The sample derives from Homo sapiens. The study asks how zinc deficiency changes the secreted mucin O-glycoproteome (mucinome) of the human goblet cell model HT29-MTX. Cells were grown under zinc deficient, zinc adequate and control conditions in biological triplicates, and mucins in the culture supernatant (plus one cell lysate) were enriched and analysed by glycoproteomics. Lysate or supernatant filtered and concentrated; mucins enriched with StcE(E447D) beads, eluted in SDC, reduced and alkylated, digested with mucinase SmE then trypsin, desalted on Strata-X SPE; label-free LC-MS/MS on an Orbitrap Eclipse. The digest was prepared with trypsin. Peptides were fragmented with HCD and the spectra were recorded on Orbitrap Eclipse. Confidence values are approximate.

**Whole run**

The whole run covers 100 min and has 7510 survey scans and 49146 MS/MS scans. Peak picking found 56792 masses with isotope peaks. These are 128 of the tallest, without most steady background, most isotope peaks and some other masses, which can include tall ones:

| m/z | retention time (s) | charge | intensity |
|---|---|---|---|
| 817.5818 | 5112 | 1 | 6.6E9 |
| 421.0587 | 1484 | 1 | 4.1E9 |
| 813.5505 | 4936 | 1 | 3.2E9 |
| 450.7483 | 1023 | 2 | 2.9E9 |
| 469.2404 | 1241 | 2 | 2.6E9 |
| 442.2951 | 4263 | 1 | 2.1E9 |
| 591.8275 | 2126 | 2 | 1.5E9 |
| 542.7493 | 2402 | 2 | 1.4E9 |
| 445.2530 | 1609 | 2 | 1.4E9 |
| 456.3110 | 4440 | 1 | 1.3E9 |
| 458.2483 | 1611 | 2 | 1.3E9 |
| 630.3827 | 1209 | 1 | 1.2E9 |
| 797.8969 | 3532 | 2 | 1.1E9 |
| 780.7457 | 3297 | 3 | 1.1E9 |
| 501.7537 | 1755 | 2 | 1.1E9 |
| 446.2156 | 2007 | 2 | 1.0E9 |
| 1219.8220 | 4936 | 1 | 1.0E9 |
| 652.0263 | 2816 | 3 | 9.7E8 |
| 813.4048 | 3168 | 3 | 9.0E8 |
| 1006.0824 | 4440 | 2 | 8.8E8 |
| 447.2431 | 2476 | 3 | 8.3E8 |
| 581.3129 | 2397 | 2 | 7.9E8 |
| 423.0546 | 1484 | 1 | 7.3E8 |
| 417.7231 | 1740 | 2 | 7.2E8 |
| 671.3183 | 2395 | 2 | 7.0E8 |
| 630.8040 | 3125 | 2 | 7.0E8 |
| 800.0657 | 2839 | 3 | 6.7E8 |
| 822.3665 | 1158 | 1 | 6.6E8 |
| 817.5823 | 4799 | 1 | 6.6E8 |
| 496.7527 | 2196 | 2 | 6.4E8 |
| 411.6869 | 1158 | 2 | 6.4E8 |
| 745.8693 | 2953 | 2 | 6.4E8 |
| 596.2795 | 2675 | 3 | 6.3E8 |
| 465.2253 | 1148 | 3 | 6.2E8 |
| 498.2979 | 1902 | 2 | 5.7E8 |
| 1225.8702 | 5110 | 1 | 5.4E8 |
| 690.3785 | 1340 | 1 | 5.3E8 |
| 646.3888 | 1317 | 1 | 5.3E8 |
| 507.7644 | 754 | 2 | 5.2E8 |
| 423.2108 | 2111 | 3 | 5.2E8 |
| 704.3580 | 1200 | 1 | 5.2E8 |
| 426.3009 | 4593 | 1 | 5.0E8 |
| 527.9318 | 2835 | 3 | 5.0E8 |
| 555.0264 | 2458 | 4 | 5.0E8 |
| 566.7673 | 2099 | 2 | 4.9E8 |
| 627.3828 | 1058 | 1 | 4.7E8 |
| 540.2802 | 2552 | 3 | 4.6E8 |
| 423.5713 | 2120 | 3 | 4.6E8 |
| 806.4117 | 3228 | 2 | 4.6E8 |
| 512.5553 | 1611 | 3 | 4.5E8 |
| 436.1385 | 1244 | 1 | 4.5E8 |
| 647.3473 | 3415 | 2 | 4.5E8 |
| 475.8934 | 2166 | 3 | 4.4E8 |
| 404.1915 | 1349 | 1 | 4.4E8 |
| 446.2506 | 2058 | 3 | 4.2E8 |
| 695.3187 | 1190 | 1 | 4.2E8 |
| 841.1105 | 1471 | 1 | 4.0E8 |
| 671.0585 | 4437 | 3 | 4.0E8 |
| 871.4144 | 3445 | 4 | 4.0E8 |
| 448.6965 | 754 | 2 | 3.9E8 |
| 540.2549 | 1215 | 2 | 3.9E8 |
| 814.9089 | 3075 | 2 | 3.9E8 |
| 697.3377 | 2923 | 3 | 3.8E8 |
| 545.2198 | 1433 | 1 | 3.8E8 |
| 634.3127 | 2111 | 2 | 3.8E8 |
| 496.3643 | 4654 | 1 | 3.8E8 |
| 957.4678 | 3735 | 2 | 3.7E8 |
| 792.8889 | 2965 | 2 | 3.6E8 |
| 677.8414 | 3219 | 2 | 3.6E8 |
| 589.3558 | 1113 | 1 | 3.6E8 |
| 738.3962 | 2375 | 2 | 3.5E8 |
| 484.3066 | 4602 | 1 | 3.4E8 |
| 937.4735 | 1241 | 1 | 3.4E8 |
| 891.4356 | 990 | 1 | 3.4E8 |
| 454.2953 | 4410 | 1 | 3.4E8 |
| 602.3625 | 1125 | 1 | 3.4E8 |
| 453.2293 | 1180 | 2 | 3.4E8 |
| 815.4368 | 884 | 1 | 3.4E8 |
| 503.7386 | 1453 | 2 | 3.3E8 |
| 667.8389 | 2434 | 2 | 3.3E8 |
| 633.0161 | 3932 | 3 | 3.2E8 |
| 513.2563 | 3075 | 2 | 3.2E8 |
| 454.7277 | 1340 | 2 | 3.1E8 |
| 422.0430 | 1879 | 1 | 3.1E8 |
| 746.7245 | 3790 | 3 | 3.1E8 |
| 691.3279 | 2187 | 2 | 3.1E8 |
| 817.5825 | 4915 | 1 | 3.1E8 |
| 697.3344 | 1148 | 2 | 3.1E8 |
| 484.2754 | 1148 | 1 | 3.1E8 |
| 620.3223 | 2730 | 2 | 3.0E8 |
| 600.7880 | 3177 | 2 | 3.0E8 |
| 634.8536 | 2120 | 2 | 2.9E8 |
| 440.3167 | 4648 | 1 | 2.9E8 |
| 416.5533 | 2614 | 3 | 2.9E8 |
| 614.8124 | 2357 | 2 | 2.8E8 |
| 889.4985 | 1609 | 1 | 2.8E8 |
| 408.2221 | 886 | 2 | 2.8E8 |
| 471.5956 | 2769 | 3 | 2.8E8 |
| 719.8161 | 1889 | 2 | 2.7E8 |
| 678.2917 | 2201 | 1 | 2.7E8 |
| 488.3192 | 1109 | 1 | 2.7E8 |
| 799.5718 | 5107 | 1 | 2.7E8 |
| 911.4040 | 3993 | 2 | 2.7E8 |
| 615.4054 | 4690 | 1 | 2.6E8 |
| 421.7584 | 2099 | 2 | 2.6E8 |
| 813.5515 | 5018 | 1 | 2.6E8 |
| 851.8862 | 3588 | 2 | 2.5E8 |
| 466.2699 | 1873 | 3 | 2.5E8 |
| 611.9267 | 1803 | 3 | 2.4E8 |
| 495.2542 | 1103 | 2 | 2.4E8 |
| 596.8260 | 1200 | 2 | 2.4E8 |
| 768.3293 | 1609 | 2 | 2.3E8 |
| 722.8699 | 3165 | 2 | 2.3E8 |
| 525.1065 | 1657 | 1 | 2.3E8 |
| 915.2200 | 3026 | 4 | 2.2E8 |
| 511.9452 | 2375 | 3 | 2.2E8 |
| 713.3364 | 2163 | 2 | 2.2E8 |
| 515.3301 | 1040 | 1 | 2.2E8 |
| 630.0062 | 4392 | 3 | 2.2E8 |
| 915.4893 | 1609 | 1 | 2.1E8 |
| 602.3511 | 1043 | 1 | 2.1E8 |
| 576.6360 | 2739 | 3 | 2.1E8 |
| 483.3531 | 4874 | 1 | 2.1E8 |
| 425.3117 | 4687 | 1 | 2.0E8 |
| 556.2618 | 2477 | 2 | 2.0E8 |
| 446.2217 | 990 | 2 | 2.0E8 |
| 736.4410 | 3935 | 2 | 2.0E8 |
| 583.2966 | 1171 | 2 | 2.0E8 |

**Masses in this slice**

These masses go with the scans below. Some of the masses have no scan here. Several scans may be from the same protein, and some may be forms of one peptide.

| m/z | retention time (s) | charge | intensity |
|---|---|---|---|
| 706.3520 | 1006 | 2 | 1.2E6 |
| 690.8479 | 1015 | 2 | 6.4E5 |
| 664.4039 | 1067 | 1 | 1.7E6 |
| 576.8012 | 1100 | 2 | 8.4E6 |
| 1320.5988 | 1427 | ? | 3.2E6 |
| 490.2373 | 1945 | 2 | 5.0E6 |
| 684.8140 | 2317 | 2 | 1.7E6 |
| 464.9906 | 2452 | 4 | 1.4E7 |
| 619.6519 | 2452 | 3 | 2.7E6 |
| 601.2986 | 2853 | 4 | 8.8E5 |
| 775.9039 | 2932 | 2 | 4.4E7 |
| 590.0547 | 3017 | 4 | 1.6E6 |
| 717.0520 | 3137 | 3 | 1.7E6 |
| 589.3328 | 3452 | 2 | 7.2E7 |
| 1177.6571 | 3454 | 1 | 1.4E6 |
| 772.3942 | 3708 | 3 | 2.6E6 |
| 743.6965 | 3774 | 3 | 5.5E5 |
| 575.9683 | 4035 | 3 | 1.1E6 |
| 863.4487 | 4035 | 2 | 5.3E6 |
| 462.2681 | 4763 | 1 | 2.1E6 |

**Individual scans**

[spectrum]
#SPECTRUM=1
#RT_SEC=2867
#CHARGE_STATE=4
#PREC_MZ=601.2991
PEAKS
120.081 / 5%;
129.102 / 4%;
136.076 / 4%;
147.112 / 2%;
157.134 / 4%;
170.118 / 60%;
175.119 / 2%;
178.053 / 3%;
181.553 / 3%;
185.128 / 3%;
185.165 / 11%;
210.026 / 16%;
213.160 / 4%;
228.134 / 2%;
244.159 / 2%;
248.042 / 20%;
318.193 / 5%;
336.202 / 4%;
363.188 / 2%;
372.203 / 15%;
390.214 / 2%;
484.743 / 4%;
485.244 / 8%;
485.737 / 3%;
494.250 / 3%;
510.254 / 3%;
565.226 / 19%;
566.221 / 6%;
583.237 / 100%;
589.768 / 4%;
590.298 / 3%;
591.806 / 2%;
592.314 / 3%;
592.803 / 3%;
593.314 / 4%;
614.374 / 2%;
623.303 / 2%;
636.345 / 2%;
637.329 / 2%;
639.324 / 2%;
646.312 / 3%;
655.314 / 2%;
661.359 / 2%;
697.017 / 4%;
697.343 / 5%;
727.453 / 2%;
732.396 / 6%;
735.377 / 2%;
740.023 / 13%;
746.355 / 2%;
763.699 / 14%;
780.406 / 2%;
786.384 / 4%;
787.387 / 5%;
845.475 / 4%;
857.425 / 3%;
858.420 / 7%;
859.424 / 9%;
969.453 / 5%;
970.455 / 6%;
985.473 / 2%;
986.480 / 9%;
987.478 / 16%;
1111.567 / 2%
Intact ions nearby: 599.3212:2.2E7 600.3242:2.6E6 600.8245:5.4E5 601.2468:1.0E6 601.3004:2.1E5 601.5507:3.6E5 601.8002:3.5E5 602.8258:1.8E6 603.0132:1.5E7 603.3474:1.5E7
Peak annotations: 175.119 y1 +R; 589.768 y10 2+; 646.312 y11 2+ +L; 746.355 y13 2+ +AE; 697.017 y18 3+; 740.023 y19 3+ +E; 763.699 y20 3+ +A; 185.128 b2 +LA; 1111.567 b10; 157.134 a2
Peptide matches:
#1 LAEQLRAEAELC(cam)AEAEETRGR, 0.90

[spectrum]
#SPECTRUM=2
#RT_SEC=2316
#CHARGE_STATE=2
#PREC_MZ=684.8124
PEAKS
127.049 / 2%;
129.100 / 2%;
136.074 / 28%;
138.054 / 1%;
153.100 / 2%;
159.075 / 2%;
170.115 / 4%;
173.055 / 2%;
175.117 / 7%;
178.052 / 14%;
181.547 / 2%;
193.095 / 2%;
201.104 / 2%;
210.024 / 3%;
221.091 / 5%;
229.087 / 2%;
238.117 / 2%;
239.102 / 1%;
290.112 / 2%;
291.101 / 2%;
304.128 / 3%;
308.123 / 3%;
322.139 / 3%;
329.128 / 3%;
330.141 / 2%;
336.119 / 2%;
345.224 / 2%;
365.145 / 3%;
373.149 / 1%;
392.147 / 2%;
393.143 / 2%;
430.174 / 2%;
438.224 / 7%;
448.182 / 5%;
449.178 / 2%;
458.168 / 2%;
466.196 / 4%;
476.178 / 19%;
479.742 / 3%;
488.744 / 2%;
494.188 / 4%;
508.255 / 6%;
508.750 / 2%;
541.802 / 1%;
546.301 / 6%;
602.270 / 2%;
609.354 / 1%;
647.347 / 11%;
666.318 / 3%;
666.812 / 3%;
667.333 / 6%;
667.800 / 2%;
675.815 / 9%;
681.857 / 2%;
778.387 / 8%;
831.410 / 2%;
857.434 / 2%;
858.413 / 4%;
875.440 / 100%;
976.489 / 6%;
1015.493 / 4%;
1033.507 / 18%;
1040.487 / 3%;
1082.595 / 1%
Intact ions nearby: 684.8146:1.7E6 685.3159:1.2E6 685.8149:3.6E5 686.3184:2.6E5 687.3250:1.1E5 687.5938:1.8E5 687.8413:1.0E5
Peak annotations: 175.117 y1 +R; 345.224 y3 +AV; 546.301 y5 +SN; 647.347 y6 +T; 778.387 y7 +M; 875.440 y8 +P; 438.224 y8 2+; 976.489 y9 +T; 488.744 y9 2+; 1033.507 y10 +G; 173.055 b2 +N(deam)G; 336.119 b3 +Y; 393.143 b4 +G; 494.188 b5 +T; 857.434 y8-H2O; 858.413 y8-NH3; 479.742 y9-H2O 2+; 1015.493 y10-H2O; 508.255 y10-H2O 2+; 508.750 y10-NH3 2+; 476.178 b5-H2O; 308.123 a3; 365.145 a4; 466.196 a5; 675.815 p-H2O 2+; 159.075 internal-GT; 193.095 internal-GY-CO; 221.091 internal-GY; 304.128 internal-YGT-H2O; 322.139 internal-YGT; 136.074 immonium Y
Peptide matches:
#1 N(deam)GYGTPMTSNAVR, 0.98

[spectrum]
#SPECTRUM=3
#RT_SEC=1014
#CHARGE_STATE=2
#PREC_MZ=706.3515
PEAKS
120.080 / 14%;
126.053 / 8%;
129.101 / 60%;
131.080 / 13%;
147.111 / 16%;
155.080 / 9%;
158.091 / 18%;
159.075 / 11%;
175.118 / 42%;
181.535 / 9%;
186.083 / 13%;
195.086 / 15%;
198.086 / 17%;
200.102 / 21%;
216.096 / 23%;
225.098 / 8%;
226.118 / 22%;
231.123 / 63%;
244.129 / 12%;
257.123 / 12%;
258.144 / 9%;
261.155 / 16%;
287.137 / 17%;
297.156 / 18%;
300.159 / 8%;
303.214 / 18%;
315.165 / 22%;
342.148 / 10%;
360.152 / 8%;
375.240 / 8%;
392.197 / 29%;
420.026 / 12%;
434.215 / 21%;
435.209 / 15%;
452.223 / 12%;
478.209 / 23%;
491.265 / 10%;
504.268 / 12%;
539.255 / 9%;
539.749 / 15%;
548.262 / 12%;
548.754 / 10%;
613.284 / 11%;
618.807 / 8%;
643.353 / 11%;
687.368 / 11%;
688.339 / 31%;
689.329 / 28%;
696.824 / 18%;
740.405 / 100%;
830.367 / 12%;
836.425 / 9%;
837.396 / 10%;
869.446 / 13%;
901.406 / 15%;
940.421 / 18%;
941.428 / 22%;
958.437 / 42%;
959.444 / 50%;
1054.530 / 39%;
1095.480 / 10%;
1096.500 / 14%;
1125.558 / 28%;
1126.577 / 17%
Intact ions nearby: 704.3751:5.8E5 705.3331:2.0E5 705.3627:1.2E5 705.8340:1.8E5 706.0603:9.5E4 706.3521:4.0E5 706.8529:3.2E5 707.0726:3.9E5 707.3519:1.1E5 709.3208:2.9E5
Peak annotations: 175.118 y1 +R; 303.214 y2 +K; 643.353 y6; 740.405 y7 +P; 869.446 y8 +E; 1054.530 y10 +GQ; 1125.558 y11 +A; 159.075 b2 +SA; 287.137 b3 +Q; 158.091 y1-NH3; 618.807 y12-NH3 2+; 131.080 a2; 257.123 internal-QAG; 297.156 internal-GEK-H2O; 315.165 internal-GEK
Peptide matches:
#1 SAQAGQEPGPGEKR, 0.99

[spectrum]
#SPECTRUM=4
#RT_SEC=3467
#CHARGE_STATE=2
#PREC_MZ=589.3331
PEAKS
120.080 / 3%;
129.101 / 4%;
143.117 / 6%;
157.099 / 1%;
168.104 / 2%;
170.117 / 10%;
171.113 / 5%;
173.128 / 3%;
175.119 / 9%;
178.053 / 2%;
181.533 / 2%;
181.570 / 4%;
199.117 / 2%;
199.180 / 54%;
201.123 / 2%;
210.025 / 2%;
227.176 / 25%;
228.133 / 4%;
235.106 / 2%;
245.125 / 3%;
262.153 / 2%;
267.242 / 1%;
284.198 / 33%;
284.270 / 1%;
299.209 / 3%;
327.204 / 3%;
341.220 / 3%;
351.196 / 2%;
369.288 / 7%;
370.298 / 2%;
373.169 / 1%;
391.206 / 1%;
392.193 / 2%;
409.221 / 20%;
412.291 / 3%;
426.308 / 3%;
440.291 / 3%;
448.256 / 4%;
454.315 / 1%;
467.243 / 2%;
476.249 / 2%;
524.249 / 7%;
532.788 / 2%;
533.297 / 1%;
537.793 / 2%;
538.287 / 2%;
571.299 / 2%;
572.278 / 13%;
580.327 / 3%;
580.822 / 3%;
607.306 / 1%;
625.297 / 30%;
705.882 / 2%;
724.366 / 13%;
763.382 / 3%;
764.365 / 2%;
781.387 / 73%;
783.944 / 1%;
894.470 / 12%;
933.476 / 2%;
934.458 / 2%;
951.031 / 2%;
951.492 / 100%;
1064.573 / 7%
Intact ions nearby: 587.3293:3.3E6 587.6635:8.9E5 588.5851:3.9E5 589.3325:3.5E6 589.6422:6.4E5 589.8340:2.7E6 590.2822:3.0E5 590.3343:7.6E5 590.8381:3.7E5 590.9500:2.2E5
Peak annotations: 175.119 y1 +R; 262.153 y2 +S; 409.221 y3 +F; 524.249 y4 +D; 625.297 y5 +T; 724.366 y6 +V; 781.387 y7 +G; 894.470 y8 +L; 951.492 y9 +G; 476.249 y9 2+; 1064.573 y10 +L; 532.788 y10 2+; 227.176 b2 +LL; 284.198 b3 +G; 245.125 y2-NH3; 391.206 y3-H2O; 392.193 y3-NH3; 763.382 y7-H2O; 764.365 y7-NH3; 933.476 y9-H2O; 934.458 y9-NH3; 467.243 y9-H2O 2+; 199.180 a2; 580.327 p-H2O 2+; 580.822 p-NH3 2+; 129.101 internal-GV-CO; 143.117 internal-LG-CO; 157.099 internal-GV; 171.113 internal-LG; 173.128 internal-VT-CO; 201.123 internal-VT; 228.133 internal-GLG; 235.106 internal-FS; 327.204 internal-GLGV; 341.220 internal-LGLG; 120.080 immonium F
Peptide matches:
#1 LLGLGVTDFSR, 0.99

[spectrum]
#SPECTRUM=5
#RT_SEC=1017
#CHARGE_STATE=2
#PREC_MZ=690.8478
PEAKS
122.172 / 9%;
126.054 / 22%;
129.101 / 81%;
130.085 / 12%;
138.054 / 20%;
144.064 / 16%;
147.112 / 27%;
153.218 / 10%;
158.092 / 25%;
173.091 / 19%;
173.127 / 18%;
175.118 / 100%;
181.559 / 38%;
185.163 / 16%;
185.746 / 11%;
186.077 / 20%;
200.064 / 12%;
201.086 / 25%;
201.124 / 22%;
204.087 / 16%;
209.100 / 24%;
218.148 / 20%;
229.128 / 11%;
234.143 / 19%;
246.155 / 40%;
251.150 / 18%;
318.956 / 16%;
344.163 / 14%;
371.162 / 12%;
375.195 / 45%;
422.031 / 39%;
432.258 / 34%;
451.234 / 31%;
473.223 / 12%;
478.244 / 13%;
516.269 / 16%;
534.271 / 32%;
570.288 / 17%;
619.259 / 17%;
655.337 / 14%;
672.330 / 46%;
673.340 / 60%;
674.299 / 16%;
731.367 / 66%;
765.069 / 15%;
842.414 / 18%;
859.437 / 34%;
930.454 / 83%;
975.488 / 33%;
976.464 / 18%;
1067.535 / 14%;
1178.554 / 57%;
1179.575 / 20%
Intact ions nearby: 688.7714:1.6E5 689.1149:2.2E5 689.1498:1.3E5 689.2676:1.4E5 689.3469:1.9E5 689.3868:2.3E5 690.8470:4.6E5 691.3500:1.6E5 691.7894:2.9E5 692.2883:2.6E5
Peak annotations: 175.118 y1 +R; 432.258 y3 +KE; 731.367 y6 +PSD; 859.437 y7 +Q; 930.454 y8 +A; 1067.535 y9 +H; 534.271 y9 2+; 655.337 y11 2+ +EI; 201.086 b2 +AE; 451.234 b4 +IH; 158.092 y1-NH3; 842.414 y7-NH3; 173.091 a2
Peptide matches:
#1 AEIHAQPSDKER, 0.99

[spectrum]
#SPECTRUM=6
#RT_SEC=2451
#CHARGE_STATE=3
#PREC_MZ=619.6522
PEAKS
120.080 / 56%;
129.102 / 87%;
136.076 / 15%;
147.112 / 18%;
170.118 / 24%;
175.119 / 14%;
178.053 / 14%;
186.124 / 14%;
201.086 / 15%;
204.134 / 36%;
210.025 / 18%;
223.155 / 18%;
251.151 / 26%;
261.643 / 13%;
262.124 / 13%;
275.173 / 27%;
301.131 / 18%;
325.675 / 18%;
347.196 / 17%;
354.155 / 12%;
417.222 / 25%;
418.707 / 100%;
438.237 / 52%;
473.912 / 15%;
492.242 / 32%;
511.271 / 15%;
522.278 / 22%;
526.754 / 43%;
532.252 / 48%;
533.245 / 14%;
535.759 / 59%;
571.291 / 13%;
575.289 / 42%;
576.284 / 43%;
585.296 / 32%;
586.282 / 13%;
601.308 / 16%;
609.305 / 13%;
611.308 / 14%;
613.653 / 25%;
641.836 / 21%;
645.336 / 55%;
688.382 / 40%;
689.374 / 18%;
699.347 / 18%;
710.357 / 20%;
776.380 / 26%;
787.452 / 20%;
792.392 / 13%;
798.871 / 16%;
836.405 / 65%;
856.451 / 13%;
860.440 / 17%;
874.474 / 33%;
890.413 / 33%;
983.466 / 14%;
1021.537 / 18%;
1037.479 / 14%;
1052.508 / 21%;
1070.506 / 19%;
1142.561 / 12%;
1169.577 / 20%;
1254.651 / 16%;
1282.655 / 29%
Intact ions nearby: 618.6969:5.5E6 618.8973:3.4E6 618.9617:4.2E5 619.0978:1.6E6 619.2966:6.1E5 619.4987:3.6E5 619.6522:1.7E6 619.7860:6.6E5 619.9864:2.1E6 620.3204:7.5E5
Peak annotations: 147.112 y1 +K; 204.134 y2 +G; 275.173 y3 +A; 438.237 y4 +Y; 575.289 y5 +H; 688.382 y6 +L; 787.452 y7 +V; 874.474 y8 +S; 1021.537 y9 +F; 511.271 y9 2+; 860.440 y15 2+; 251.151 b2 +HL; 522.278 b4 +RD; 261.643 b4 2+; 325.675 b5 2+ +Q; 836.405 b7 +AD; 418.707 b7 2+; 983.466 b8 +F; 492.242 b8 2+; 1070.506 b9 +S; 535.759 b9 2+; 1169.577 b10 +V; 585.296 b10 2+; 1282.655 b11 +L; 641.836 b11 2+; 710.357 b12 2+ +H; 129.102 y1-H2O; 186.124 y2-H2O; 856.451 y8-H2O; 1052.508 b9-H2O; 526.754 b9-H2O 2+; 576.284 b10-H2O 2+; 223.155 a2; 613.653 p-H2O 3+; 301.131 internal-HY; 120.080 immonium F; 136.076 immonium Y
Peptide matches:
#1 HLRDQADFSVLHYAGK, 0.99
Probably mixed in: EAFNMIDQNR [z=2] - 175.119 y1; 201.086 b2; 417.222 y3; 532.252 y4; 645.336 y5; 776.380 y6; 890.413 y7

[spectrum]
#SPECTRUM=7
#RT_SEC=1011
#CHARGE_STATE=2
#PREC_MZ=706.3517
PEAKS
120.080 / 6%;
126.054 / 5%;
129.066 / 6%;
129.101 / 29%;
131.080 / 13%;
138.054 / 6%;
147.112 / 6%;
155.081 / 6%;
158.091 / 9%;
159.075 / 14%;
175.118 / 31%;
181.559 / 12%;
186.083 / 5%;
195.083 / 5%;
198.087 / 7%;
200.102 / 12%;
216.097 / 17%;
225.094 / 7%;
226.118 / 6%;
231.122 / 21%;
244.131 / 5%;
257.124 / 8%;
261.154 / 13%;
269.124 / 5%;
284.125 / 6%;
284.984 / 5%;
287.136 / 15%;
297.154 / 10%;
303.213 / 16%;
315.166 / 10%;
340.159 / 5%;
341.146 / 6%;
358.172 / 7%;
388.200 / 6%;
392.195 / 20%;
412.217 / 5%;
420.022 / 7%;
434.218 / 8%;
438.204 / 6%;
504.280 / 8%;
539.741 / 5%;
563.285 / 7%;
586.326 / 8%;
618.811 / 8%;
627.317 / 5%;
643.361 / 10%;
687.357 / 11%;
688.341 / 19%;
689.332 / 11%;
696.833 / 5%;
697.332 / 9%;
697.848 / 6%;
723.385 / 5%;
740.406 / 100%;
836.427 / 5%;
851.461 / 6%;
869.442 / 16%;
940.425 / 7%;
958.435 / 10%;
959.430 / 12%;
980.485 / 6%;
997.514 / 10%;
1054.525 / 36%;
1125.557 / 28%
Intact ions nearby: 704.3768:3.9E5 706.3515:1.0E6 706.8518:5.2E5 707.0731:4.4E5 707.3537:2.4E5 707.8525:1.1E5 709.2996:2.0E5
Same precursor as scan 3 and at about the same time. Recurring here: scan 3's b3, y1, y2, y6, y7, y8, y10 and y11.
Peak annotations: 175.118 y1 +R; 303.213 y2 +K; 586.326 y5 +PGE; 643.361 y6 +G; 740.406 y7 +P; 869.442 y8 +E; 997.514 y9 +Q; 1054.525 y10 +G; 1125.557 y11 +A; 563.285 y11 2+; 627.317 y12 2+ +Q; 159.075 b2 +SA; 287.136 b3 +Q; 358.172 b4 +A; 158.091 y1-NH3; 723.385 y7-NH3; 980.485 y9-NH3; 618.811 y12-NH3 2+; 269.124 b3-H2O; 340.159 b4-H2O; 341.146 b4-NH3; 131.080 a2; 697.332 p-H2O 2+; 697.848 p-NH3 2+; 129.066 internal-AG; 155.081 internal-PG; 200.102 internal-AQ; 257.124 internal-QAG; 284.125 internal-EPG; 297.154 internal-GEK-H2O; 315.166 internal-GEK; 412.217 internal-PGEK
Peptide matches:
#1 SAQAGQEPGPGEKR, 0.99

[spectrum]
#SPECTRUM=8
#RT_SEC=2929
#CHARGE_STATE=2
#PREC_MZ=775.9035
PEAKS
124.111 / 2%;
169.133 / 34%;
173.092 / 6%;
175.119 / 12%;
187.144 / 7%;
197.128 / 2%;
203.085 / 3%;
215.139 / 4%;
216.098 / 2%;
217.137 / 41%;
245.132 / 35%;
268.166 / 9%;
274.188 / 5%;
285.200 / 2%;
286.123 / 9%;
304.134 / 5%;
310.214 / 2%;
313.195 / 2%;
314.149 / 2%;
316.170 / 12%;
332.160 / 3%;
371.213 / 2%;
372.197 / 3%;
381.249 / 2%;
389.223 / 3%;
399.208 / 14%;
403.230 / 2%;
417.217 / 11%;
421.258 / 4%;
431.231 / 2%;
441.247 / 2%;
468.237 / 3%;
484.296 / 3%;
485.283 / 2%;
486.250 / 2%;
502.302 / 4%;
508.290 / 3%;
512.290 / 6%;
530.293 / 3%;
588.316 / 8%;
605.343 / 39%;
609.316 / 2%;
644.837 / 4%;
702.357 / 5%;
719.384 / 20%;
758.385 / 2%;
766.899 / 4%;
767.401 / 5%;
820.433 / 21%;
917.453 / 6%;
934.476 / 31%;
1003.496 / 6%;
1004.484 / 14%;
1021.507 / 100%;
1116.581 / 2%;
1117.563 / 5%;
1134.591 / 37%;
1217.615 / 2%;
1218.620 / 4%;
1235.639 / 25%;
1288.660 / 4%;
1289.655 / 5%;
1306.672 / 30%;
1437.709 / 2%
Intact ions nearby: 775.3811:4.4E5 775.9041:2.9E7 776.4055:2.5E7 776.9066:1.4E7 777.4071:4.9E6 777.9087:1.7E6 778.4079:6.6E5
Peak annotations: 175.119 y1 +R; 274.188 y2 +V; 421.258 y3 +F; 508.290 y4 +S; 605.343 y5 +P; 719.384 y6 +N; 820.433 y7 +T; 934.476 y8 +N; 1021.507 y9 +S; 1134.591 y10 +L; 1235.639 y11 +T; 1306.672 y12 +A; 1437.709 y13 +M; 245.132 b2 +LM; 316.170 b3 +A; 417.217 b4 +T; 588.316 y5-NH3; 702.357 y6-NH3; 917.453 y8-NH3; 1003.496 y9-H2O; 1004.484 y9-NH3; 1116.581 y10-H2O; 1117.563 y10-NH3; 1218.620 y11-NH3; 609.316 y11-H2O 2+; 1288.660 y12-H2O; 1289.655 y12-NH3; 644.837 y12-H2O 2+; 399.208 b4-H2O; 512.290 b5-H2O; 217.137 a2; 389.223 a4; 766.899 p-H2O 2+; 173.092 internal-AT; 187.144 internal-TL-CO; 197.128 internal-TL-H2O; 203.085 internal-MA; 215.139 internal-TL; 216.098 internal-NT; 286.123 internal-MAT-H2O; 304.134 internal-MAT; 314.149 internal-PSF-H2O; 332.160 internal-PSF; 431.231 internal-PSFV; 767.401 p-H2O 2+ isotope
Peptide matches:
#1 LMATLSNTNPSFVR, 0.99

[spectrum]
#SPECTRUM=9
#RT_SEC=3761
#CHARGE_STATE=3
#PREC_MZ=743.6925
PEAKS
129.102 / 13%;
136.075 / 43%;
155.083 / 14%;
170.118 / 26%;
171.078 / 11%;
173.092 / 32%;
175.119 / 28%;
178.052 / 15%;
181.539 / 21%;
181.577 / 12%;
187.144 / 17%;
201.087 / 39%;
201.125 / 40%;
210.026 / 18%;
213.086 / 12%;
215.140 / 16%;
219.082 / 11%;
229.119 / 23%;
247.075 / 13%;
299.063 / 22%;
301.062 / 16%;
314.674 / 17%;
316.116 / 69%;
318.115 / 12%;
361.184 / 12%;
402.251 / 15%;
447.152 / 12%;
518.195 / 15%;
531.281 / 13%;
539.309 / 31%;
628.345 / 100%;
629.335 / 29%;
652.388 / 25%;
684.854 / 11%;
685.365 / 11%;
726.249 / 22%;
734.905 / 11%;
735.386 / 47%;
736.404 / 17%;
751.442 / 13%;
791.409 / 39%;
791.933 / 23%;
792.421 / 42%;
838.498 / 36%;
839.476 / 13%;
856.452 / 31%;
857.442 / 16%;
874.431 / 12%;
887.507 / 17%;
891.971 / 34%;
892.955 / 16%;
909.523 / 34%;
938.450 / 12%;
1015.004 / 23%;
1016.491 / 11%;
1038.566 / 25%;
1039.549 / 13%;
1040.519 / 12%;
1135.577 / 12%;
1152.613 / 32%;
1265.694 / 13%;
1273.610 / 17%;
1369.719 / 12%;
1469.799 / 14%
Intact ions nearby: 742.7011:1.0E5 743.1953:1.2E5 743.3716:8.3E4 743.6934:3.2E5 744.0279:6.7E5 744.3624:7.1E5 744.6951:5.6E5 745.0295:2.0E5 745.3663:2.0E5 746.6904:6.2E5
Peak annotations: 175.119 y1 +R; 402.251 y3 +NL; 539.309 y4 +H; 652.388 y5 +L; 838.498 y7 +SV; 909.523 y8 +A; 1038.566 y9 +E; 1152.613 y10 +N; 1265.694 y11 +L; 684.854 y12 2+ +C; 735.386 y13 2+ +T; 791.933 y14 2+ +L; 856.452 y15 2+ +E; 891.971 y16 2+ +A; 1015.004 y18 2+ +DM; 201.087 b2 +AE; 316.116 b3 +D; 447.152 b4 +M; 518.195 b5 +A; 1135.577 y10-NH3; 173.092 a2; 187.144 internal-LT-CO; 215.140 internal-LT; 219.082 internal-DM-CO; 247.075 internal-DM; 318.115 internal-DMA
Peptide matches:
#1 AEDMAELTCLNEASVLHNLR, 0.99

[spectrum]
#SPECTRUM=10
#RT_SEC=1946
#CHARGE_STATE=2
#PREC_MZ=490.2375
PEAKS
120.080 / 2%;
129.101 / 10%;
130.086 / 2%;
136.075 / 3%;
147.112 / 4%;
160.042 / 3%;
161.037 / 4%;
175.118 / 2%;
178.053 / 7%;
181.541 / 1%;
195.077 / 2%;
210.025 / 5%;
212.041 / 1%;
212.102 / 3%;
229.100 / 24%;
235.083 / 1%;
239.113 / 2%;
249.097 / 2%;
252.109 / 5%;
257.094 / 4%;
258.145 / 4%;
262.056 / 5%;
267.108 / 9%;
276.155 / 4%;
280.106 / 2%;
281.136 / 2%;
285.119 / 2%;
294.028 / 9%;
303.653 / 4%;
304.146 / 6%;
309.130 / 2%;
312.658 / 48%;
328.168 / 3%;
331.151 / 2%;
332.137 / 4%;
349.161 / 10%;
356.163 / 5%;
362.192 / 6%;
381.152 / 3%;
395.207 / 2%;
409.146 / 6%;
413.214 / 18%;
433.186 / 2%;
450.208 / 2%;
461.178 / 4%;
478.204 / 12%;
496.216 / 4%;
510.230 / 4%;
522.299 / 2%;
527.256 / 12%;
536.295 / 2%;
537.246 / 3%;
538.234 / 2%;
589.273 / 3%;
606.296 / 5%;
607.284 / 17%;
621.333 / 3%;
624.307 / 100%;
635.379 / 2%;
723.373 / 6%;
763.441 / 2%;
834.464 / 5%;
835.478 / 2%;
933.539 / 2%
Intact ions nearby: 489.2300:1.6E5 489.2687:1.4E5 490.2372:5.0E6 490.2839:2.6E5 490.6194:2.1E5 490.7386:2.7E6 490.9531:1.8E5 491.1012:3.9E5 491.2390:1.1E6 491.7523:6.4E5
Peak annotations: 147.112 y1 +K; 276.155 y2 +E; 413.214 y3 +H; 527.256 y4 +N; 624.307 y5 +P; 312.658 y5 2+; 723.373 y6 +V; 362.192 y6 2+; 257.094 b2 +C(pyrocam)I; 356.163 b3 +V; 129.101 y1-H2O; 130.086 y1-NH3; 258.145 y2-H2O; 395.207 y3-H2O; 510.230 y4-NH3; 606.296 y5-H2O; 607.284 y5-NH3; 303.653 y5-H2O 2+; 304.146 y5-NH3 2+; 229.100 a2; 328.168 a3; 212.102 internal-PN; 239.113 internal-HE-CO; 249.097 internal-HE-H2O; 252.109 internal-NH; 267.108 internal-HE; 349.161 internal-PNH; 381.152 internal-NHE; 478.204 internal-PNHE
Peptide matches:
#1 C(pyrocam)IVPNHEK, 0.75

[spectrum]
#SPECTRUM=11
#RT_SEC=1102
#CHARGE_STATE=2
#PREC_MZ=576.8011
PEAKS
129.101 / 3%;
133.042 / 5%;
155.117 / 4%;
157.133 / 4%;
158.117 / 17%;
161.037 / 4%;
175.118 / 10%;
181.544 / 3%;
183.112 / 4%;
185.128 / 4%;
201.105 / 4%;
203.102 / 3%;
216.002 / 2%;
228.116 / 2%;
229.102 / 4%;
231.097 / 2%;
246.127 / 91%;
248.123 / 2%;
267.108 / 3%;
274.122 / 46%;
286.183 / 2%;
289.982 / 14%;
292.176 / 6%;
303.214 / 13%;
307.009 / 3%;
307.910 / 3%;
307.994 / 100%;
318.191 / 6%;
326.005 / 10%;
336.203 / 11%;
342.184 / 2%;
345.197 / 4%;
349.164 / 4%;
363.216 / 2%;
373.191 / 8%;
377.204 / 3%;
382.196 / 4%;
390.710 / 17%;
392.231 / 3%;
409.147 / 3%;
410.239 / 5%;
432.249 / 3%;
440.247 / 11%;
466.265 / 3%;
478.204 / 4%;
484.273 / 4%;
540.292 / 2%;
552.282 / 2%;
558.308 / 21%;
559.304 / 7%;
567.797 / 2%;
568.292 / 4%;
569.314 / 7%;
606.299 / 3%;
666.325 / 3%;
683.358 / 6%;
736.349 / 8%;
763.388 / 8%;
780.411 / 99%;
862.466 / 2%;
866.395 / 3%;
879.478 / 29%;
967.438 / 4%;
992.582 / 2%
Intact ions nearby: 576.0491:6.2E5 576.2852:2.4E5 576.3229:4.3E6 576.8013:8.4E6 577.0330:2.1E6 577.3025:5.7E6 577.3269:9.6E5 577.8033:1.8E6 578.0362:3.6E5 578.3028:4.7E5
Peak annotations: 175.118 y1 +R; 303.214 y2 +K; 432.249 y3 +E; 569.314 y4 +H; 683.358 y5 +N; 342.184 y5 2+; 780.411 y6 +P; 390.710 y6 2+; 879.478 y7 +V; 440.247 y7 2+; 274.122 b2 +C(cam)I; 373.191 b3 +V; 286.183 y2-NH3; 552.282 y4-NH3; 666.325 y5-NH3; 763.388 y6-NH3; 382.196 y6-NH3 2+; 862.466 y7-NH3; 133.042 a1; 246.127 a2; 345.197 a3; 567.797 p-H2O 2+; 568.292 p-NH3 2+; 267.108 internal-HE; 349.164 internal-PNH; 478.204 internal-PNHE; 606.299 internal-PNHEK
Peptide matches:
#1 C(cam)IVPNHEKR, 0.99

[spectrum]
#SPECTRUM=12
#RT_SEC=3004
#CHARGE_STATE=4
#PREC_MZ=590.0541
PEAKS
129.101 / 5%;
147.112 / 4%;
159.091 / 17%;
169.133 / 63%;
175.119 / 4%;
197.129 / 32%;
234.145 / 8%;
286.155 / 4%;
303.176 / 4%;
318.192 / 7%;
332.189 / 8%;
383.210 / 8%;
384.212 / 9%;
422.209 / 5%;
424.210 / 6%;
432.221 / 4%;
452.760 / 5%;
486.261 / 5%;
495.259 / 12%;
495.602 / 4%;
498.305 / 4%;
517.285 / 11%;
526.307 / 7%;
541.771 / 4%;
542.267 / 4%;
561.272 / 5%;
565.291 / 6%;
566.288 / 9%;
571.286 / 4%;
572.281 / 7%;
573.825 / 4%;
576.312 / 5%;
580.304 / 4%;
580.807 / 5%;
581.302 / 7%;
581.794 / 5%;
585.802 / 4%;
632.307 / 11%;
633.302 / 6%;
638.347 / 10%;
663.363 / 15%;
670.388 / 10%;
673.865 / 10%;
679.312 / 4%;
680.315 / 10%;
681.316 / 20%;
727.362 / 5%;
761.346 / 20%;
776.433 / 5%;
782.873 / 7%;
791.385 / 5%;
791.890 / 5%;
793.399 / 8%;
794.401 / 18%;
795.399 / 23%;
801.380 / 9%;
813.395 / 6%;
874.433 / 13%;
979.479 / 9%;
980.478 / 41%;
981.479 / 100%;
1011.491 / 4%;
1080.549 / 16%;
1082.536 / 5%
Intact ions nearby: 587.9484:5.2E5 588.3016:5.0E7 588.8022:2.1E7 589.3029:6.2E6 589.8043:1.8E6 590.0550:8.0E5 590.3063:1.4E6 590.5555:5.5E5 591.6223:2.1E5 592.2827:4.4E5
Peak annotations: 175.119 y1 +R; 303.176 y3 +GA; 432.221 y4 +E; 561.272 y5 +E; 632.307 y6 +A; 761.346 y7 +E; 874.433 y8 +L; 1011.491 y9 +H; 1082.536 y10 +A; 541.771 y10 2+; 727.362 y13 2+ +ELE; 791.385 y14 2+ +Q; 980.478 y17 2+ +QHI; 526.307 b4; 663.363 b5 +H; 332.189 b5 2+; 452.760 b7 2+ +IQ; 517.285 b8 2+ +E; 573.825 b9 2+ +L; 638.347 b10 2+ +E; 673.865 b11 2+ +A; 495.259 b12 3+ +H; 286.155 y3-NH3; 782.873 y14-NH3 2+; 585.802 p-NH3 4+; 791.890 y14 2+ isotope
Peptide matches:
#1 RLQQHIQELEAHLEAEEGAR, 0.99

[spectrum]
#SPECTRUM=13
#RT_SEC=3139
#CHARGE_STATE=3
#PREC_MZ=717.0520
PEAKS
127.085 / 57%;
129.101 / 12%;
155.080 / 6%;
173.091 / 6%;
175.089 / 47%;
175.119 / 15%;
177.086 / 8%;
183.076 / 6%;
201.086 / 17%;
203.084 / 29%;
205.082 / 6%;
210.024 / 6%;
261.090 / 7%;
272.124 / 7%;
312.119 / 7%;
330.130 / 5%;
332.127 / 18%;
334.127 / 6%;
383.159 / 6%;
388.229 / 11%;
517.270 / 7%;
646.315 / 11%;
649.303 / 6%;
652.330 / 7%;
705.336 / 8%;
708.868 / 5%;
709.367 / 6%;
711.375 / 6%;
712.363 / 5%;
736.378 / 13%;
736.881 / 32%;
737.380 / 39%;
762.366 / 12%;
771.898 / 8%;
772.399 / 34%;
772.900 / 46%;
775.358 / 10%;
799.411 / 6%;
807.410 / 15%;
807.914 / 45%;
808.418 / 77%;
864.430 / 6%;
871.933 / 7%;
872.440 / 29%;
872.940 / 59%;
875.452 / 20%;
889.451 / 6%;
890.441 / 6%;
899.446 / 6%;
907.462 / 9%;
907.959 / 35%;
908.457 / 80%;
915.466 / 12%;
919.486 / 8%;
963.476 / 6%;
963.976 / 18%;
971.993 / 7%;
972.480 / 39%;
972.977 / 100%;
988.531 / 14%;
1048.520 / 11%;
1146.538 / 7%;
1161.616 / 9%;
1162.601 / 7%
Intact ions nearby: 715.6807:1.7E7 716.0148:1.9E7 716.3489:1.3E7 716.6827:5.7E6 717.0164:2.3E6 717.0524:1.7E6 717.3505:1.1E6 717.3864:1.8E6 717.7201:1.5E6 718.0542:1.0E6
Peak annotations: 919.486 y8; 1048.520 y9 +E; 1161.616 y10 +L; 762.366 b6; 875.452 b7 +L; 988.531 b8 +L; 737.380 b12 2+; 711.375 p-NH3 3+
Peptide matches:
#1 KFEEDLLLLEDQNSKLSK, 0.90
Probably mixed in: AMEAEAAGLREQLEEEAAAR [z=3] - 175.119 y1; 203.084 b2; 332.127 b3; 388.229 y4; 517.270 y5; 646.315 y6; 775.358 y7

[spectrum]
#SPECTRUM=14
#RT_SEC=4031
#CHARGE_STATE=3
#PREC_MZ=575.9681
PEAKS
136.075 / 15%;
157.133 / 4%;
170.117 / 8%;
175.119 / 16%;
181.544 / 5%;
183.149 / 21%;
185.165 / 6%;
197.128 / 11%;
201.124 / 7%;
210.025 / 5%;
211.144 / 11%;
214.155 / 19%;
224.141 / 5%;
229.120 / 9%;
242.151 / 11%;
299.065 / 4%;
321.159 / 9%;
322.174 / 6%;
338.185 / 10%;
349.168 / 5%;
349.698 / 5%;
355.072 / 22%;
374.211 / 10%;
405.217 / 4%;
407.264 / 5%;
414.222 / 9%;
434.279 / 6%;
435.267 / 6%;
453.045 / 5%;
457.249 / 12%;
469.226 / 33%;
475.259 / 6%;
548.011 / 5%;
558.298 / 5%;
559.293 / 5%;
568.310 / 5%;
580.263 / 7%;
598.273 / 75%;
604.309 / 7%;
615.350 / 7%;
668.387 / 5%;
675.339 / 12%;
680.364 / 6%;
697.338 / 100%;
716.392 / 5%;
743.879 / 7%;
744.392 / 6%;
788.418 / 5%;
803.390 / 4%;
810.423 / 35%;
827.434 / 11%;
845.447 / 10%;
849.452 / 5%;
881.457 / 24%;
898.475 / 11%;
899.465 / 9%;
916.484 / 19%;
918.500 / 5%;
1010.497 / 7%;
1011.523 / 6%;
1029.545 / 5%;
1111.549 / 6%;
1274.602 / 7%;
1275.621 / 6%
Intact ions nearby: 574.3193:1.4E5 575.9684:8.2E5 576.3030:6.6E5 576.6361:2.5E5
Peak annotations: 175.119 y1 +R; 338.185 y2 +Y; 469.226 y3 +M; 598.273 y4 +E; 697.338 y5 +V; 349.168 y5 2+; 810.423 y6 +I; 881.457 y7 +A; 1010.497 y8 +E; 1111.549 y9 +T; 1274.602 y10 +Y; 242.151 b2 +QL; 615.350 b5 +PIY; 716.392 b6 +T; 845.447 b7 +E; 916.484 b8 +A; 1029.545 b9 +I; 321.159 y2-NH3; 580.263 y4-H2O; 224.141 b2-H2O; 322.174 b3-NH3; 434.279 b4-H2O; 435.267 b4-NH3; 827.434 b7-H2O; 898.475 b8-H2O; 899.465 b8-NH3; 214.155 a2; 183.149 internal-LP-CO; 201.124 internal-VE-CO; 211.144 internal-LP; 229.120 internal-VE; 374.211 internal-PIY; 475.259 internal-PIYT; 675.339 internal-PIYTEA; 136.075 immonium Y
Peptide matches:
#1 QLPIYTEAIVEMYR, 0.99

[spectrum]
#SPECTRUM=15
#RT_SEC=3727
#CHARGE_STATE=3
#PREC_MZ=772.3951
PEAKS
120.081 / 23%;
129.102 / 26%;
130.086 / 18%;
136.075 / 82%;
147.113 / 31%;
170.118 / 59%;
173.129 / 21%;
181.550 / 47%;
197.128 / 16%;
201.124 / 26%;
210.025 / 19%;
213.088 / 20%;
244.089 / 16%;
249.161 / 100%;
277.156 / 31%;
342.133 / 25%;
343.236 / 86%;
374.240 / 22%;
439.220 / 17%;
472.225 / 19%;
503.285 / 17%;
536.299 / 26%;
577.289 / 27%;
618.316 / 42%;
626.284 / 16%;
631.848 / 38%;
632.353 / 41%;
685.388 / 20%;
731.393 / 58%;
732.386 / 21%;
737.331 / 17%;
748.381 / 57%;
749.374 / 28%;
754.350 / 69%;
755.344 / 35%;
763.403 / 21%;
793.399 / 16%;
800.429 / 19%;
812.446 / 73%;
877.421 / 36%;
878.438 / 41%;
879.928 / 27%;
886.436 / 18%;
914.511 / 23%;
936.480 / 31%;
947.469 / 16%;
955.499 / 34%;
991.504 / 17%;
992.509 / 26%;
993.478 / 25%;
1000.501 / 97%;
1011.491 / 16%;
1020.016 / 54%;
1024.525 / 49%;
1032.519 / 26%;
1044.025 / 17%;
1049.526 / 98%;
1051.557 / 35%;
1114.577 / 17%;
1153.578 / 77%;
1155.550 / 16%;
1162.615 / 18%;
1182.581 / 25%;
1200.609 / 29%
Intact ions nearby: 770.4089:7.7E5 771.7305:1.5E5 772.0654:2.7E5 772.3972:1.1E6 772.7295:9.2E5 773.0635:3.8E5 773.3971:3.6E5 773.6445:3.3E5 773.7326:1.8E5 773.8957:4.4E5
Peak annotations: 147.113 y1 +K; 374.240 y3 +NL; 503.285 y4 +E; 618.316 y5 +D; 731.393 y6 +I; 992.509 y8 +NF; 1049.526 y9 +G; 1162.615 y10 +I; 1020.016 y18 2+; 277.156 b2 +YL; 812.446 b7; 1024.525 b9 +PD; 1153.578 b10 +E; 577.289 b10 2+; 129.102 y1-H2O; 130.086 y1-NH3; 1011.491 y18-NH3 2+; 249.161 a2; 213.088 internal-PD; 342.133 internal-PDE; 536.299 internal-PRPAN; 626.284 internal-PDEIGN; 120.081 immonium F; 136.075 immonium Y
Peptide matches:
#1 YLPRPANPDEIGNFIDENLK, 0.99

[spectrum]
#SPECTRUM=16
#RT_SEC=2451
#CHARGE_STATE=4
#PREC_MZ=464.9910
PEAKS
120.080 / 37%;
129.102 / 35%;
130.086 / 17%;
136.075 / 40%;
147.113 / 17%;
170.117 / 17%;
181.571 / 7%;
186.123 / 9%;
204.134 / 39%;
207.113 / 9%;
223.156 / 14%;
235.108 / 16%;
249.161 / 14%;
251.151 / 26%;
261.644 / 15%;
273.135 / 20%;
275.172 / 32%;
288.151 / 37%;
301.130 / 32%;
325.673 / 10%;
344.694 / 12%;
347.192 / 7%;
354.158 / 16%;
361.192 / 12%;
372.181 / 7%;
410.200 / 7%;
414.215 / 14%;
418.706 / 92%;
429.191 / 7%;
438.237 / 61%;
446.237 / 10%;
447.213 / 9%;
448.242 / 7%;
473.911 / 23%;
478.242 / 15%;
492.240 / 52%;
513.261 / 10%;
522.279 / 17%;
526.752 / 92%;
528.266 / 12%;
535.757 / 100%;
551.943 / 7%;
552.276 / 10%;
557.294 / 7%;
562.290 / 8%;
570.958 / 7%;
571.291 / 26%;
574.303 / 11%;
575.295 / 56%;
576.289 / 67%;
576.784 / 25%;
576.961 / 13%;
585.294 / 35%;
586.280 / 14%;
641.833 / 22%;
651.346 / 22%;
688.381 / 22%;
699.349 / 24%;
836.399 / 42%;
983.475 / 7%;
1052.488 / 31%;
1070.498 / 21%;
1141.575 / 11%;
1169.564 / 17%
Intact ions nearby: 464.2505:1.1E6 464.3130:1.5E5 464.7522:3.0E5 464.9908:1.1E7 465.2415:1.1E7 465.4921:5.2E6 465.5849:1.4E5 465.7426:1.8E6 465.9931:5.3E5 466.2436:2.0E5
The same neutral mass as scan 6, at another charge and at about the same time. Recurring here: that scan's b10 2+, b11 2+, y1, y2, y3, y4, y5 and y6.
Peak annotations: 147.113 y1 +K; 204.134 y2 +G; 275.172 y3 +A; 438.237 y4 +Y; 575.295 y5 +H; 288.151 y5 2+; 688.381 y6 +L; 344.694 y6 2+; 251.151 b2 +HL; 522.279 b4 +RD; 261.644 b4 2+; 325.673 b5 2+ +Q; 361.192 b6 2+ +A; 836.399 b7 +D; 418.706 b7 2+; 983.475 b8 +F; 492.240 b8 2+; 1070.498 b9 +S; 535.757 b9 2+; 1169.564 b10 +V; 585.294 b10 2+; 641.833 b11 2+ +L; 473.911 b12 3+ +H; 528.266 b13 3+ +Y; 551.943 b14 3+ +A; 570.958 b15 3+ +G; 129.102 y1-H2O; 130.086 y1-NH3; 186.123 y2-H2O; 1052.488 b9-H2O; 526.752 b9-H2O 2+; 576.289 b10-H2O 2+; 576.784 b10-NH3 2+; 223.156 a2; 1141.575 a10; 207.113 internal-FS-CO; 235.108 internal-FS; 273.135 internal-HY-CO; 301.130 internal-HY; 414.215 internal-LHY; 429.191 internal-HYAG; 120.080 immonium F; 136.075 immonium Y; 552.276 b14 3+ isotope
Peptide matches:
#1 HLRDQADFSVLHYAGK, 0.99

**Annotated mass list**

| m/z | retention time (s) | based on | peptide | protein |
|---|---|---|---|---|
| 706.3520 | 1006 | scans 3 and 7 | SAQAGQEPGPGEKR | RAB25 |
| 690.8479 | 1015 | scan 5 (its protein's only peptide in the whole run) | AEIHAQPSDKER | ITGA6 (or a close relative) (rests on one peptide) |
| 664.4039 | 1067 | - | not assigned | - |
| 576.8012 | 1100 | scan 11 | C(cam)IVPNHEKR | MYH14 |
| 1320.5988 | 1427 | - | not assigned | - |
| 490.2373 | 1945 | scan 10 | C(pyrocam)IVPNHEK (uncertain) | MYH14, if the peptide is right |
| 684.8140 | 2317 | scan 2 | N(deam)GYGTPMTSNAVR | F11R |
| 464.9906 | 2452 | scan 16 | HLRDQADFSVLHYAGK | MYH14 |
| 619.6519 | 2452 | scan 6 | HLRDQADFSVLHYAGK | MYH14 |
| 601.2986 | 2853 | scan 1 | LAEQLRAEAELC(cam)AEAEETRGR | MYH14 |
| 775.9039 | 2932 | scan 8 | LMATLSNTNPSFVR | MYH14 |
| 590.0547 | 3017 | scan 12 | RLQQHIQELEAHLEAEEGAR | MYH14 |
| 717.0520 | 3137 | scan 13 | KFEEDLLLLEDQNSKLSK | MYH14 |
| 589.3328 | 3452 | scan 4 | LLGLGVTDFSR | MYH14 |
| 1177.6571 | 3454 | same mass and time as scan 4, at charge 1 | LLGLGVTDFSR | MYH14 |
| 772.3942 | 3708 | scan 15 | YLPRPANPDEIGNFIDENLK | CDH1 |
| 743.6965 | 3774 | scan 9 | AEDMAELTCLNEASVLHNLR | MYH14 |
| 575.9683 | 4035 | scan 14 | QLPIYTEAIVEMYR | MYH14 |
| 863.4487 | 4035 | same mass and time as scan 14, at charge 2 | QLPIYTEAIVEMYR | MYH14 |
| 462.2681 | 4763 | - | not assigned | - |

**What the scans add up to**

- Scans 1, 4, 6, 8, 9, 11, 12, 13, 14 and 16: 9 peptides of Myosin-14 (MYH14, Q7Z406). These scans cover residues 107-126, 150-163, 403-413, 587-602, 681-703, 909-929, 964-983 and 999-1016 of its 1995 residues. Scan 10 may belong here too.